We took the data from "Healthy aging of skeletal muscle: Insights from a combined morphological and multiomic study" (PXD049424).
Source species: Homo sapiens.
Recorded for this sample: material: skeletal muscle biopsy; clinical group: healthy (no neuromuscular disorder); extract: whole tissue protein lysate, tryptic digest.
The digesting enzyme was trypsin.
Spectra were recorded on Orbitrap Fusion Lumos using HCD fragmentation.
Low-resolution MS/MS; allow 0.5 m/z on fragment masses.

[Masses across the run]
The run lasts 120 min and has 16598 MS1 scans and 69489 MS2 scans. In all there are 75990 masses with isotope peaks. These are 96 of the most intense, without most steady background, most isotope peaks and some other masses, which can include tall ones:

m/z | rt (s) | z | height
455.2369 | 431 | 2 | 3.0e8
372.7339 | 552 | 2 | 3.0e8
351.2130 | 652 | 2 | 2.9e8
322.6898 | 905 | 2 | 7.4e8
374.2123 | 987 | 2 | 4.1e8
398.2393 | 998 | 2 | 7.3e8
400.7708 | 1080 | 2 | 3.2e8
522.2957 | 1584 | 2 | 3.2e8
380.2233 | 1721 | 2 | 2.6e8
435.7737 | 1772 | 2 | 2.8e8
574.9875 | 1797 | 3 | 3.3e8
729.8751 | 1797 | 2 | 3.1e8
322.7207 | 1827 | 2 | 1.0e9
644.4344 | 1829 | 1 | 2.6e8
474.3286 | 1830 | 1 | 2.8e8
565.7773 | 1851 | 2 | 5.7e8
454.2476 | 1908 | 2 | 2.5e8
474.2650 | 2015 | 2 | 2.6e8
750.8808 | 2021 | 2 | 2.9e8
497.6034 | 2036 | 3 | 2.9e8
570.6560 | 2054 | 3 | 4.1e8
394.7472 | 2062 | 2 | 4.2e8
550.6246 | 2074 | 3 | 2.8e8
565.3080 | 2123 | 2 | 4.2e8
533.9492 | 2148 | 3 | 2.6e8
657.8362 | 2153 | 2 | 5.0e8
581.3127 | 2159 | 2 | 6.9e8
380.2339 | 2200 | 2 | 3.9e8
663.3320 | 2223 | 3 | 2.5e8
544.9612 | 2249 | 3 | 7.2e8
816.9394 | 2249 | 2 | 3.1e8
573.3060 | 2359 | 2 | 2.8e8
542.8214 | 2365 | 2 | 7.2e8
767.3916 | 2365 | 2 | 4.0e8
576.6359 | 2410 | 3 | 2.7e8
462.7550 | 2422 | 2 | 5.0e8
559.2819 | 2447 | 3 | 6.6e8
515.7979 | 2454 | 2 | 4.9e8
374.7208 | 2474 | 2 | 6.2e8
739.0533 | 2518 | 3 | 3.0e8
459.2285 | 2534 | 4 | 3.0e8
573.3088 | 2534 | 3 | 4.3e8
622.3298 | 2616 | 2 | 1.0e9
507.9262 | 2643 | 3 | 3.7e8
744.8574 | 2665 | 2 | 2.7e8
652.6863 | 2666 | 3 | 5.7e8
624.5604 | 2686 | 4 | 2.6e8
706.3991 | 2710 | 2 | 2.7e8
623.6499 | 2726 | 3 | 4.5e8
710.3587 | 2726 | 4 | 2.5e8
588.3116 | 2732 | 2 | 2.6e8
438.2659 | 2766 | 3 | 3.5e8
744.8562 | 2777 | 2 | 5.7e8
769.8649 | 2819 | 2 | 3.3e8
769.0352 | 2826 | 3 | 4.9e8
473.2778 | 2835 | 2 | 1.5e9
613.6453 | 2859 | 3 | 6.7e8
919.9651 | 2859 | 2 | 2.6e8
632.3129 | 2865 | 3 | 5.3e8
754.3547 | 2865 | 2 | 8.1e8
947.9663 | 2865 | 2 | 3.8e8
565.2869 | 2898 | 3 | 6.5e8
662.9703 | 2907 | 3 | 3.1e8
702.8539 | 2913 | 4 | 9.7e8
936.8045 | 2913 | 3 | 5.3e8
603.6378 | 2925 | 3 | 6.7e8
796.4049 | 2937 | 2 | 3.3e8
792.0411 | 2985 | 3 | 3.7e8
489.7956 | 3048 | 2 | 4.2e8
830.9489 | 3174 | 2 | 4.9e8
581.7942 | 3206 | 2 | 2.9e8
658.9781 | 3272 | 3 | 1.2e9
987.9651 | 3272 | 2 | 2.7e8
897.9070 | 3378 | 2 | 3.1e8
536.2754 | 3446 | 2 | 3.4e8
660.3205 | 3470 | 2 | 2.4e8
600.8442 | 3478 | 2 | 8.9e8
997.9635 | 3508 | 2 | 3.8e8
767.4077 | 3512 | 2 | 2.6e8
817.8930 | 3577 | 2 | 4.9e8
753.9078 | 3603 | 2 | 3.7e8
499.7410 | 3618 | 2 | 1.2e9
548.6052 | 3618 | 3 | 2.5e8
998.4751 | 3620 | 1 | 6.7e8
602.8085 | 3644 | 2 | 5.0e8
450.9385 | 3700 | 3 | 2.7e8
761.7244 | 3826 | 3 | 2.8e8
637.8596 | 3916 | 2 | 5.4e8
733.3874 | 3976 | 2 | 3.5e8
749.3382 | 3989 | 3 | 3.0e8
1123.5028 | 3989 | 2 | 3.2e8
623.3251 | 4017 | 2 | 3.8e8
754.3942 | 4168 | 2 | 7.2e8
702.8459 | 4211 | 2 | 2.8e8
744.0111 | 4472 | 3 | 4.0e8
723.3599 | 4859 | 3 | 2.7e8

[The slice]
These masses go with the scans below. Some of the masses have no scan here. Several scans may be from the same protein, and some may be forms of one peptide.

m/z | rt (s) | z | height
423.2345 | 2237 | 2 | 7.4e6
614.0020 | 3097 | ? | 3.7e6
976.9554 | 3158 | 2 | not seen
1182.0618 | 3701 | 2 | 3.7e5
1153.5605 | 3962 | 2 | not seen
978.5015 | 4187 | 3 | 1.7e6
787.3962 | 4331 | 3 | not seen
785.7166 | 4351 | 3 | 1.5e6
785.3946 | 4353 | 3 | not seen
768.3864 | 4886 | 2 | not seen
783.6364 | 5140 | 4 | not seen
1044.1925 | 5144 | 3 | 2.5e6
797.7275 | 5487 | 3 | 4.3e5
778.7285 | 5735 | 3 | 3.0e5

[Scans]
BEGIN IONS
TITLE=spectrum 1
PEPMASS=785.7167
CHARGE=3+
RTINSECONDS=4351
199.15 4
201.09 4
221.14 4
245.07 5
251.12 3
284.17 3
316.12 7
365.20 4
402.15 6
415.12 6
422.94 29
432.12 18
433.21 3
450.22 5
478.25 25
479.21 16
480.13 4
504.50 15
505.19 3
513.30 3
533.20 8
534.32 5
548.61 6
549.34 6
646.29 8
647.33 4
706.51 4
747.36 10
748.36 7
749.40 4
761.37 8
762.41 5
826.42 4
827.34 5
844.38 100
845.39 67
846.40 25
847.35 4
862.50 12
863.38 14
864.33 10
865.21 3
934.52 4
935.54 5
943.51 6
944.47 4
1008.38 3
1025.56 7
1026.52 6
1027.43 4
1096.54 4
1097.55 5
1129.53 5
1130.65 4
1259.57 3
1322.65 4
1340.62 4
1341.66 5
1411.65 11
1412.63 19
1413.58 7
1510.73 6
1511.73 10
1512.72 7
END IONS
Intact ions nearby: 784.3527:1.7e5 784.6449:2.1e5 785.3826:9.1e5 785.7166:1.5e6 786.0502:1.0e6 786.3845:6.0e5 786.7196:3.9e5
Ranking: no peptide assigned

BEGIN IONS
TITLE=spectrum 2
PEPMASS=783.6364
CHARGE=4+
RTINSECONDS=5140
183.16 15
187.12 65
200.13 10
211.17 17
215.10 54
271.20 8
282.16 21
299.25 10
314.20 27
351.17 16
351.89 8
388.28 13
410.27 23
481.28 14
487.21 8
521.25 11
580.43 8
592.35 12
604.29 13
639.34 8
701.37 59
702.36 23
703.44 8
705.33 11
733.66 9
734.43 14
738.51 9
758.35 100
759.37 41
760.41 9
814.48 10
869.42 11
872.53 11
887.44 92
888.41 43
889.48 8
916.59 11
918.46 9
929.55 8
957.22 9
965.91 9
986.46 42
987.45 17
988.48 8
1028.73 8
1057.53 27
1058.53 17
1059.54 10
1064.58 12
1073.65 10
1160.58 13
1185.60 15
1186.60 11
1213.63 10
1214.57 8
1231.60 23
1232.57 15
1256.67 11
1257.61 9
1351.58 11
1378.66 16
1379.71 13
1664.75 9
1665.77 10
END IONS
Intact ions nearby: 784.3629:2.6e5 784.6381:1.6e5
Ranking: {"DVVFNYLHATAFQGTPLAQ[+0.9840]AVEGPSENVR": "45%", "DVVFNYLHATAFQ[+0.9840]GTPLAQAVEGPSENVR": "20%", "DVVFNYLHATAFQGTPLAQAVEGPSENVR at M+1": "15%"}
From: Cytochrome b-c1 complex subunit 1, mitochondrial (UQCRC1, P31930), if the peptide is right
Fragment assignments for the leading candidate:
mz,ion
758.35,y7+
887.44,y8+
187.12,a2+
701.37,y6+
215.10,b2+
888.41,y8+ isotope
986.46,y9+
759.37,y7+ isotope
314.20,b3+
1057.53,y10+
702.36,y6+ isotope
1231.60,b11+
987.45,y9+ isotope
1058.53,y10+ isotope
1378.66,b12+
351.17,y6++
1232.57,b11+ isotope
734.43,y14++
1379.71,b12+ isotope
604.29,y5+
388.28,y3+
1160.58,b10+
1064.58,b20-H2O++
1186.60,y11+
869.42,y8-H2O+
872.53,b16-H2O++
1073.65,b20++
1665.77,b15+ isotope
1213.63,b11-H2O+
1257.61,y12+
1664.75,b15+

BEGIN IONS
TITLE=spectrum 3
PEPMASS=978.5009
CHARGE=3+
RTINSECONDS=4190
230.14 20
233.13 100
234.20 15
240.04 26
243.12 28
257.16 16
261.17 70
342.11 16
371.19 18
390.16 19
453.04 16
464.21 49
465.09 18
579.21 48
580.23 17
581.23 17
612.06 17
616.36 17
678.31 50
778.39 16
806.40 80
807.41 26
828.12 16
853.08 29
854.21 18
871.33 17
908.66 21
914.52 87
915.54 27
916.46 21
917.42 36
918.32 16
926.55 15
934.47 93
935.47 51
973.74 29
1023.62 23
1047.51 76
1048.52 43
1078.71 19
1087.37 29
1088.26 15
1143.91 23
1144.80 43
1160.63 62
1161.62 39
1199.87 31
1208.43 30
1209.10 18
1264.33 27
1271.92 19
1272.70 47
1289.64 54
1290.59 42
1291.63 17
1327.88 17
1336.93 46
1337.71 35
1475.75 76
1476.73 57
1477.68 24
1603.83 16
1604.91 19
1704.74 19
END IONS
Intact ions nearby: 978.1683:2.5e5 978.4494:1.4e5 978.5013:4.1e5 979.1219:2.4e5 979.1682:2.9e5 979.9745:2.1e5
Ranking: {"FLEQQNQVLQ[+0.9840]TKWELLQQVDTSTR": "60%", "FLEQQNQVLQTKWELLQ[+0.9840]QVDTSTR": "10%", "FLEQQNQVLQTKWELLQQ[+0.9840]VDTSTR": "10%"}
From: Keratin, type II cytoskeletal 1 (KRT1, P04264) (or a close relative), a common contaminant, if the peptide is right
Fragment assignments for the leading candidate:
mz,ion
233.13,a2+
934.47,y8+
806.40,y7+
1475.75,y12+
1047.51,y9+
261.17,b2+
1160.63,y10+
1476.73,y12+ isotope
1289.64,y11+
935.47,y8+ isotope
678.31,y6+
464.21,y4+
579.21,y5+
1272.70,y21++
1336.93,y22++
1144.80,y19++
1048.52,y9+ isotope
1290.59,y11+ isotope
1161.62,y10+ isotope
917.42,y15++
1208.43,y20++
853.08,y14++
1087.37,y18++
243.12,b2-H2O+
807.41,y7+ isotope
1023.62,y17++
908.66,y15-H2O++
1704.74,y14+
1078.71,y18-H2O++
390.16,b3+
1604.91,y13+ isotope
465.09,y4+ isotope
580.23,y5+ isotope
871.33,b7-NH3+
612.06,y15+++
1603.83,y13+

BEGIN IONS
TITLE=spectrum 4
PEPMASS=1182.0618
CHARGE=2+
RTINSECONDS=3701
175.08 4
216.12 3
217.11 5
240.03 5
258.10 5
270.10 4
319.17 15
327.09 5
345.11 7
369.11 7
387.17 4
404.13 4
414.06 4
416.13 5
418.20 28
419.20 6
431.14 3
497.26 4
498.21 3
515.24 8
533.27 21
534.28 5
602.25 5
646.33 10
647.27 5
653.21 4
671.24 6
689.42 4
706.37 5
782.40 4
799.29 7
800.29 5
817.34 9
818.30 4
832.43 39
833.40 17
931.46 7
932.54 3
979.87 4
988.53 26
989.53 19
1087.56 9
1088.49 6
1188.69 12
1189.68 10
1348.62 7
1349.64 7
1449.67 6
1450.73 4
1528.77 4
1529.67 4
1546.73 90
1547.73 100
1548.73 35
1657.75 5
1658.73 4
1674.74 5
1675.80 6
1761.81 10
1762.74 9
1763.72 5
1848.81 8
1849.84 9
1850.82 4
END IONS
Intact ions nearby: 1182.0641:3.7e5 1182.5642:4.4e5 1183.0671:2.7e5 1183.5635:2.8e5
Ranking: {"VASEQSSQPTC[+57.0215]TVGVWIDVGSR": "90%"}
From: Cytochrome b-c1 complex subunit 1, mitochondrial (UQCRC1, P31930)
Fragment assignments:
mz,ion
1547.73,y14+ isotope
1546.73,y14+
832.43,y7+
418.20,y4+
988.53,y9+
533.27,y5+
989.53,y9+ isotope
833.40,y7+ isotope
319.17,y3+
1188.69,y11+
646.33,y6+
1761.81,y16+
1189.68,y11+ isotope
1849.84,y17+ isotope
1087.56,y10+
817.34,b8+
1762.74,y16+ isotope
515.24,b5+
1848.81,y17+
369.11,b4-H2O+
1348.62,y12+
799.29,b8-H2O+
1349.64,y12+ isotope
931.46,y8+
1675.80,y15+ isotope
1088.49,y10+ isotope
1449.67,y13+
419.20,y4+ isotope
671.24,b7-H2O+
534.28,y5+ isotope
1674.74,y15+
258.10,b3+
602.25,b6+
1657.75,y15-NH3+
647.27,y6+ isotope
240.03,b3-H2O+
1450.73,y13+ isotope
175.08,y1+
1528.77,y14-H2O+
1658.73,y15-NH3+ isotope
689.42,b7+
387.17,b4+
818.30,b8+ isotope
497.26,b5-H2O+
932.54,y8+ isotope

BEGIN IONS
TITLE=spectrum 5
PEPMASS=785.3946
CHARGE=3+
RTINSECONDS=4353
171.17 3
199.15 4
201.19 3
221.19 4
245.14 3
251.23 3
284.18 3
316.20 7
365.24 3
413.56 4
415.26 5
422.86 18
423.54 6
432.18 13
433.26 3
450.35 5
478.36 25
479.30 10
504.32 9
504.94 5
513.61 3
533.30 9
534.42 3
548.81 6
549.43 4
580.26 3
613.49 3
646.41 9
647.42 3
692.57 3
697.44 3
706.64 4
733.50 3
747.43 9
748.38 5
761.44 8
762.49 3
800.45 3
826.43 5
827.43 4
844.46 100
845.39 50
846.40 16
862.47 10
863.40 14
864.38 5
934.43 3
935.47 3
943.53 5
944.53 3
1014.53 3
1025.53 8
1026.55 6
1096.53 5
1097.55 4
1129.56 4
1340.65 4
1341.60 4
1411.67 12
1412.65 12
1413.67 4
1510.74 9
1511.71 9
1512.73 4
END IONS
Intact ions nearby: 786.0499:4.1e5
Ranking: {"HLGGIPWTYAEDAVPTLTPC[+57.0215]R": "99%"}
From: Cytochrome b-c1 complex subunit 1, mitochondrial (UQCRC1, P31930)
Fragment assignments:
mz,ion
844.46,y7+
845.39,y7+ isotope
478.36,b5+
422.86,y7++ or b8-H2O++
432.18,y3+
1411.67,b13+
1412.65,b13+ isotope
862.47,b8+
479.30,b5+ isotope
1511.71,b14+ isotope
504.32,b9-H2O++
1510.74,b14+
533.30,y4+
646.41,y5+
747.43,y6+
1025.53,b9+
761.44,b7+
548.81,b10++
1026.55,b9+ isotope
943.53,y8+
748.38,y6+ isotope
415.26,y3-NH3+
450.35,a5+
1096.53,b10+
826.43,y7-H2O+
1340.65,b12+
1129.56,y10+
1097.55,b10+ isotope
1341.60,b12+ isotope
762.49,b7+ isotope
944.53,y8+ isotope
613.49,b11++
365.24,b4+
1014.53,y9+
251.23,b2+
647.42,y5+ isotope
534.42,y4+ isotope
433.26,y3+ isotope
697.44,b13-H2O++

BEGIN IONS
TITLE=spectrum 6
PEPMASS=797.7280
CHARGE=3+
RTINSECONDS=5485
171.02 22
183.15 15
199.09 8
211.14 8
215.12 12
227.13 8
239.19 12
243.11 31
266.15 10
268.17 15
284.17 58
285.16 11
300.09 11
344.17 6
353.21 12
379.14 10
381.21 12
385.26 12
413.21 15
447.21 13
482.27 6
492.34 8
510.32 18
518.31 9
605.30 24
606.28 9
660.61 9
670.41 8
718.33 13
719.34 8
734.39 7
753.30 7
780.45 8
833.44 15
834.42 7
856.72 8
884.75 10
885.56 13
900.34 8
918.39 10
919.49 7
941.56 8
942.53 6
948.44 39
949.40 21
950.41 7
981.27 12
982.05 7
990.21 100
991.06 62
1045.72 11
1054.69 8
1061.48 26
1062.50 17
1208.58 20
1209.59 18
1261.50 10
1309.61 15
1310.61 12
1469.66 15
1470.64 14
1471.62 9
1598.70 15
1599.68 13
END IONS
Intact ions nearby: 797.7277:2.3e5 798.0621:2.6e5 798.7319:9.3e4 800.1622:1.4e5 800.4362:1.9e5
Ranking: {"GLLEPLGLEC[+57.0215]TFIDDISAYHK": "90%"}
From: Protein-arginine deiminase type-2 (PADI2, Q9Y2J8)
Fragment assignments:
mz,ion
990.21,y17++
284.17,y2+ or b3+
948.44,y8+
1061.48,y9+
605.30,y5+
171.02,b2+
949.40,y8+ isotope
1208.58,y10+
1209.59,y10+ isotope
510.32,b5+
1062.50,y9+ isotope
1469.66,y12+
413.21,b4+
1309.61,y11+
833.44,y7+
1598.70,y13+
1470.64,y12+ isotope
718.33,y6+
447.21,y3+
1599.68,y13+ isotope
385.26,a4+
1310.61,y11+ isotope
1045.72,b19-H2O++ or y18-H2O++
266.15,b3-H2O+ or y2-H2O+
884.75,y15++ or b16-H2O++
518.31,y4+
606.28,y5+ isotope
660.61,y17+++
941.56,y16++
1054.69,b19++ or y18++
856.72,y14++
492.34,b5-H2O+
834.42,y7+ isotope
482.27,a5+

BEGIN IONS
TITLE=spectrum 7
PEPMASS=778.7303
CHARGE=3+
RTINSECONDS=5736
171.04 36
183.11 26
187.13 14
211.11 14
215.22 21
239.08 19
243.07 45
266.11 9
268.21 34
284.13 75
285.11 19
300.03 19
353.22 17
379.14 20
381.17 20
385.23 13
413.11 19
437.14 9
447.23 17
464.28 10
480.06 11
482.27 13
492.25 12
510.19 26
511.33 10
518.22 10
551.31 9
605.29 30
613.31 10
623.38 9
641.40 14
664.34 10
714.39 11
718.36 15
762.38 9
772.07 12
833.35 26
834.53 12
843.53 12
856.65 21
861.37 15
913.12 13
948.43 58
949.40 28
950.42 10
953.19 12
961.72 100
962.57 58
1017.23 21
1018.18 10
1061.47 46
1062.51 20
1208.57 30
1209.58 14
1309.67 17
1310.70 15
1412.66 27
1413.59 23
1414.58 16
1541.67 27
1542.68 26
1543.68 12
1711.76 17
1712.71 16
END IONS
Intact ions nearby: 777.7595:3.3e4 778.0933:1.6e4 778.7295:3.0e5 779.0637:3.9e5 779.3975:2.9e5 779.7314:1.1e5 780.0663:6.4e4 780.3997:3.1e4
Compared with scan 6, the neutral mass is about 56.99 Da lighter. Shared peaks include scan 6's y4+, y5+, y6+, y7+, y8+, y9+, y10+ and y11+. Shifted by that mass, divided by the ion's charge: scan 6's y12+ to 1412.66, y13+ to 1541.67, y16++ to 913.12, y17++ to 961.72, y17+++ to 641.40.
Ranking: {"GLLEPLGLECTFIDDISAYHK": "99%"}
From: Protein-arginine deiminase type-2 (PADI2, Q9Y2J8)
Fragment assignments:
mz,ion
961.72,y17++
284.13,y2+ or b3+
948.43,y8+
1061.47,y9+
171.04,b2+
1208.57,y10+
605.29,y5+
949.40,y8+ isotope
1412.66,y12+
1541.67,y13+
833.35,y7+
1542.68,y13+ isotope
510.19,b5+
1413.59,y12+ isotope
856.65,y15++ or b16-H2O++
1062.51,y9+ isotope
413.11,b4+
1711.76,y15+
1309.67,y11+
447.23,y3+
1712.71,y15+ isotope
1310.70,y11+ isotope
718.36,y6+
641.40,y17+++
1209.58,y10+ isotope
482.27,a5+
385.23,a4+
913.12,y16++
492.25,b5-H2O+
834.53,y7+ isotope
518.22,y4+
511.33,b5+ isotope
762.38,y13-H2O++
623.38,b6+
266.11,b3-H2O+ or y2-H2O+

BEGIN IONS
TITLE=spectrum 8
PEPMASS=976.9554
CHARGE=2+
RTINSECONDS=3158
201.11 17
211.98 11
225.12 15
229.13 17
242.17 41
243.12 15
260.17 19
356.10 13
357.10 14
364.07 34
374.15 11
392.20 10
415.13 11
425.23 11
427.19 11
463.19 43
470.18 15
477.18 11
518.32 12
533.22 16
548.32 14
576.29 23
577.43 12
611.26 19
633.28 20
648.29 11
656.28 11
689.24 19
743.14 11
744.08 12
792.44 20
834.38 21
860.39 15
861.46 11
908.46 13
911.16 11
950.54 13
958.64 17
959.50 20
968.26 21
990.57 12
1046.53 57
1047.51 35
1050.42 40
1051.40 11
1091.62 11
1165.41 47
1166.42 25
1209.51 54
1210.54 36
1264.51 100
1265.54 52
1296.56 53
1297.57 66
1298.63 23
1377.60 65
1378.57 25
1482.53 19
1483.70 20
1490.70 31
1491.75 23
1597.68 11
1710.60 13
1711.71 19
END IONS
Ranking: {"AEYVLIVDSEGEDEAASR": "99%"}
From: Muscular LMNA-interacting protein (MLIP, Q5VWP3)
Fragment assignments:
mz,ion
1264.51,y12+
1377.60,y13+
1265.54,y12+ isotope
1165.41,y11+
463.19,b4+
1050.42,y10+
364.07,b3+
1490.70,y14+
1378.57,y13+ isotope
1166.42,y11+ isotope
576.29,b5+
1491.75,y14+ isotope
834.38,y8+
968.26,precursor-H2O++
689.24,b6+ or y13++
201.11,b2+
533.22,y5+
548.32,a5+
990.57,b9+
577.43,b5+ isotope
1051.40,y10+ isotope
648.29,y6+

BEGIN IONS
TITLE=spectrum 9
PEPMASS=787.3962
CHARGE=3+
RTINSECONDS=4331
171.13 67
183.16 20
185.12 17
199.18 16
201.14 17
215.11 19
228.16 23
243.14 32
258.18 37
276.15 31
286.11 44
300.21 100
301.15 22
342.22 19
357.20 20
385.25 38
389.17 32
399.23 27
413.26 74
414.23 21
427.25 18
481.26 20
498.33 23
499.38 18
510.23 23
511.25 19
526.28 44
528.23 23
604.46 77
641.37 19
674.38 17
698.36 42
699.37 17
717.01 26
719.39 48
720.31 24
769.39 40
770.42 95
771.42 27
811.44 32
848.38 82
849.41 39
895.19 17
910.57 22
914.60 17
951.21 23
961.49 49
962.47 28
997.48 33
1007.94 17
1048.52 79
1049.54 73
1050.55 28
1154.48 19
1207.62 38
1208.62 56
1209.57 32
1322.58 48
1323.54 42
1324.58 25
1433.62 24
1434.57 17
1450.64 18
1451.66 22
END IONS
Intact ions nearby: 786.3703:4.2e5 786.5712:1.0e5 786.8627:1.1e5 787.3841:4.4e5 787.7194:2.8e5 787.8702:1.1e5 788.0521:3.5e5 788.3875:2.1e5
Ranking: {"AVELLGDIVQNC[+57.0215]SLEDSQIEK": "99%"}
From: Cytochrome b-c1 complex subunit 1, mitochondrial (UQCRC1, P31930)
Fragment assignments:
mz,ion
300.21,b3+
848.38,y7+
1048.52,y9+
604.46,y5+
413.26,b4+
171.13,b2+
1208.62,y10+
961.49,y8+
1322.58,y11+
719.39,y6+
526.28,b5+
698.36,b7+
1323.54,y11+ isotope
849.41,y7+ isotope
258.18,y2-H2O+
389.17,y3+
811.44,b8+
1209.57,y10+ isotope
276.15,y2+
962.47,y8+ isotope
717.01,y12-H2O++
720.31,y6+ isotope
1433.62,y12-NH3+
498.33,a5+
910.57,b9+
414.23,b4+ isotope
481.26,y8++
1450.64,y12+
1434.57,y12-NH3+ isotope
699.37,b7+ isotope

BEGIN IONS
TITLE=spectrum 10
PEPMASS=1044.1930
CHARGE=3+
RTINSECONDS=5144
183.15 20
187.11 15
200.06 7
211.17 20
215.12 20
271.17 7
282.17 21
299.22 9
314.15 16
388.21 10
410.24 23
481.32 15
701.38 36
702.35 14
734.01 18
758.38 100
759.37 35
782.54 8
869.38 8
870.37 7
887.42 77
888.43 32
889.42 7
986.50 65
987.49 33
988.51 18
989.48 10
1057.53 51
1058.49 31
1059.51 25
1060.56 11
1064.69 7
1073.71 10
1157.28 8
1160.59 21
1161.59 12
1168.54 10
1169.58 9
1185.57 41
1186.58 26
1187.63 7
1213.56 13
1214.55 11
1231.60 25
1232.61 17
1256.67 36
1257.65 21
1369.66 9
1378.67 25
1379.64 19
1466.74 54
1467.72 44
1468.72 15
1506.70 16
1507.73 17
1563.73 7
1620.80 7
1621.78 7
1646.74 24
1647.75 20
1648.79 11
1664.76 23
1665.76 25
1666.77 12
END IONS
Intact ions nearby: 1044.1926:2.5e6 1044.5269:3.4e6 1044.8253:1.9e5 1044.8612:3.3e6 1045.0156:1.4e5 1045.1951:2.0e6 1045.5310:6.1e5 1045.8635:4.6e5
Ranking: {"DVVFNYLHATAFQGTPLAQAVEGPSENVR": "99%"}
From: Cytochrome b-c1 complex subunit 1, mitochondrial (UQCRC1, P31930)
Fragment assignments:
mz,ion
758.38,y7+
887.42,y8+
986.50,y9+
1466.74,y14+
1057.53,y10+
1467.72,y14+ isotope
1185.57,y11+
1256.67,y12+
701.38,y6+
759.37,y7+ isotope
987.49,y9+ isotope
888.43,y8+ isotope
1058.49,y10+ isotope
1186.58,y11+ isotope
1231.60,b11+
1665.76,b15+ isotope
1378.67,b12+
1664.76,b15+
1257.65,y12+ isotope
1160.59,b10+
215.12,b2+
1379.64,b12+ isotope
734.01,y14++
1232.61,b11+ isotope
1506.70,b13+
314.15,b3+
187.11,a2+
702.35,y6+ isotope
1213.56,b11-H2O+
1161.59,b10+ isotope
1168.54,y11-NH3+
388.21,y3+
1169.58,y11-NH3+ isotope
1369.66,y13+
869.38,y8-H2O+
782.54,b14++
1563.73,b14+

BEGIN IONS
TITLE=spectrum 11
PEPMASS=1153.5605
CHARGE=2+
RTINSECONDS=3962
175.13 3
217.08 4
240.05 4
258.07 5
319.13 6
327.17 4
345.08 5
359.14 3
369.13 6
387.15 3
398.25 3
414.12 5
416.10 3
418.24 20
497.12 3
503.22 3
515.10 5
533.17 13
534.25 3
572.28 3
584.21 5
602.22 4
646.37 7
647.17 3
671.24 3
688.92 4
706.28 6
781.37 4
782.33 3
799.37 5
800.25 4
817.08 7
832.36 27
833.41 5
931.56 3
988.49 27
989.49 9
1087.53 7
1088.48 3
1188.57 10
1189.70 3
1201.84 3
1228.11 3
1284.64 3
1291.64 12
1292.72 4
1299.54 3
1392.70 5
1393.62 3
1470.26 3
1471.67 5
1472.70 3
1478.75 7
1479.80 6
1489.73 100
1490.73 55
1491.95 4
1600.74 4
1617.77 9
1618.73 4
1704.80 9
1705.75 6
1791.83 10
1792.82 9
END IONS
Against scan 4, this peptide measures about 57.00 Da lighter. Recurring here: that scan's y3+, y4+, y5+, y7+, y8+, y9+, y10+ and y11+. Moved by the same mass: scan 4's y12+ to 1291.64, y13+ to 1392.70, y14+ to 1489.73, y15+ to 1617.77, y16+ to 1704.80.
Ranking: {"VASEQSSQPTCTVGVWIDVGSR": "99%"}
From: Cytochrome b-c1 complex subunit 1, mitochondrial (UQCRC1, P31930)
Fragment assignments:
mz,ion
1489.73,y14+
1490.73,y14+ isotope
832.36,y7+
988.49,y9+
418.24,y4+
533.17,y5+
1291.64,y12+
1188.57,y11+
1791.83,y17+
1617.77,y15+
1704.80,y16+
1792.82,y17+ isotope
989.49,y9+ isotope
1087.53,y10+
319.13,y3+
1705.75,y16+ isotope
369.13,b4-H2O+
833.41,y7+ isotope
799.37,b8-H2O+
584.21,b6-H2O+
258.07,b3+
1392.70,y13+
1471.67,y14-H2O+
1292.72,y12+ isotope
1600.74,y15-NH3+
602.22,b6+
1618.73,y15+ isotope
240.05,b3-H2O+
1393.62,y13+ isotope
1088.48,y10+ isotope
497.12,b5-H2O+
931.56,y8+
387.15,b4+
175.13,y1+
534.25,y5+ isotope
359.14,a4+
671.24,b7-H2O+
1189.70,y11+ isotope

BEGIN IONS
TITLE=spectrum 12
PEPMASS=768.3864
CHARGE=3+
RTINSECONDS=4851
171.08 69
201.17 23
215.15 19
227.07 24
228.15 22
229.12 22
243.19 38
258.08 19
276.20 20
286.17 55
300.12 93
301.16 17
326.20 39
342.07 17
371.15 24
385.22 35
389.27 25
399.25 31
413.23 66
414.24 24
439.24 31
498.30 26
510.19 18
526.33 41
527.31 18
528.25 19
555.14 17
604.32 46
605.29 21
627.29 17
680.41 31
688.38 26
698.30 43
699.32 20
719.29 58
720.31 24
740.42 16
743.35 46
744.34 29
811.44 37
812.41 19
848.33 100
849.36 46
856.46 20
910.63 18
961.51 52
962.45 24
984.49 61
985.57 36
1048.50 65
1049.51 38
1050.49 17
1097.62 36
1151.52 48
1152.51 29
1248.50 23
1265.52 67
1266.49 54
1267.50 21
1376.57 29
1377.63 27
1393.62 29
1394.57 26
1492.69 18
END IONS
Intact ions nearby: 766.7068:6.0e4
Relative to scan 9, the neutral mass is about 57.03 Da lighter. Recurring here: that scan's b9+, y2+, y3+, y5+, y6+, y7+, y8+ and y9+. Shifted by that mass: that scan's y10+ to 1151.52, y11+ to 1265.52, y12+ to 1393.62.
Ranking: {"AVELLGDIVQNCSLEDSQIEK": "99%"}
From: Cytochrome b-c1 complex subunit 1, mitochondrial (UQCRC1, P31930)
Fragment assignments:
mz,ion
848.33,y7+
300.12,b3+
171.08,b2+
1265.52,y11+
413.23,b4+
1048.50,y9+
719.29,y6+
1266.49,y11+ isotope
961.51,y8+
1151.52,y10+
604.32,y5+
849.36,y7+ isotope
698.30,b7+
526.33,b5+
1049.51,y9+ isotope
811.44,b8+
1152.51,y10+ isotope
1393.62,y12+
1376.57,y12-NH3+
1377.63,y12-NH3+ isotope
498.30,a5+
1394.57,y12+ isotope
688.38,y12-H2O++
389.27,y3+
962.45,y8+ isotope
371.15,y3-H2O+
414.24,b4+ isotope
720.31,y6+ isotope
1248.50,y11-NH3+
605.29,y5+ isotope
699.32,b7+ isotope
276.20,y2+
812.41,b8+ isotope
258.08,y2-H2O+
910.63,b9+
1492.69,y13+
527.31,b5+ isotope

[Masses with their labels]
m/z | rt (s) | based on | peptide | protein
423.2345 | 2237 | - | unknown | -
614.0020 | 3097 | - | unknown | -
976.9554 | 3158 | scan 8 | AEYVLIVDSEGEDEAASR | MLIP
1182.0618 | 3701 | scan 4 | VASEQSSQPTC[+57.0215]TVGVWIDVGSR | UQCRC1
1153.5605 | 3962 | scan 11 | VASEQSSQPTCTVGVWIDVGSR | UQCRC1
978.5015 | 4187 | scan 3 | FLEQQNQVLQ[+0.9840]TKWELLQQVDTSTR (uncertain) | KRT1 (or a close relative), a contaminant, if the peptide is right
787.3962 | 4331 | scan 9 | AVELLGDIVQNC[+57.0215]SLEDSQIEK | UQCRC1
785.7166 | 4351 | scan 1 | unknown | -
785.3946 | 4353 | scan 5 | HLGGIPWTYAEDAVPTLTPC[+57.0215]R | UQCRC1
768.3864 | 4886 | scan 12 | AVELLGDIVQNCSLEDSQIEK | UQCRC1
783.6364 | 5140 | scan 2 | DVVFNYLHATAFQGTPLAQ[+0.9840]AVEGPSENVR (only a guess) | UQCRC1, if the peptide is right
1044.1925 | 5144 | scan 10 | DVVFNYLHATAFQGTPLAQAVEGPSENVR | UQCRC1
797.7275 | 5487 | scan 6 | GLLEPLGLEC[+57.0215]TFIDDISAYHK | PADI2
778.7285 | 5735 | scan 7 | GLLEPLGLECTFIDDISAYHK | PADI2

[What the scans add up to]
- Scans 4, 5, 9, 10, 11 and 12: 4 peptides of Cytochrome b-c1 complex subunit 1, mitochondrial (UQCRC1, P31930). These scans cover residues 59-80, 143-163, 181-209 and 249-269 of its 480 residues. Scan 2 may belong here too.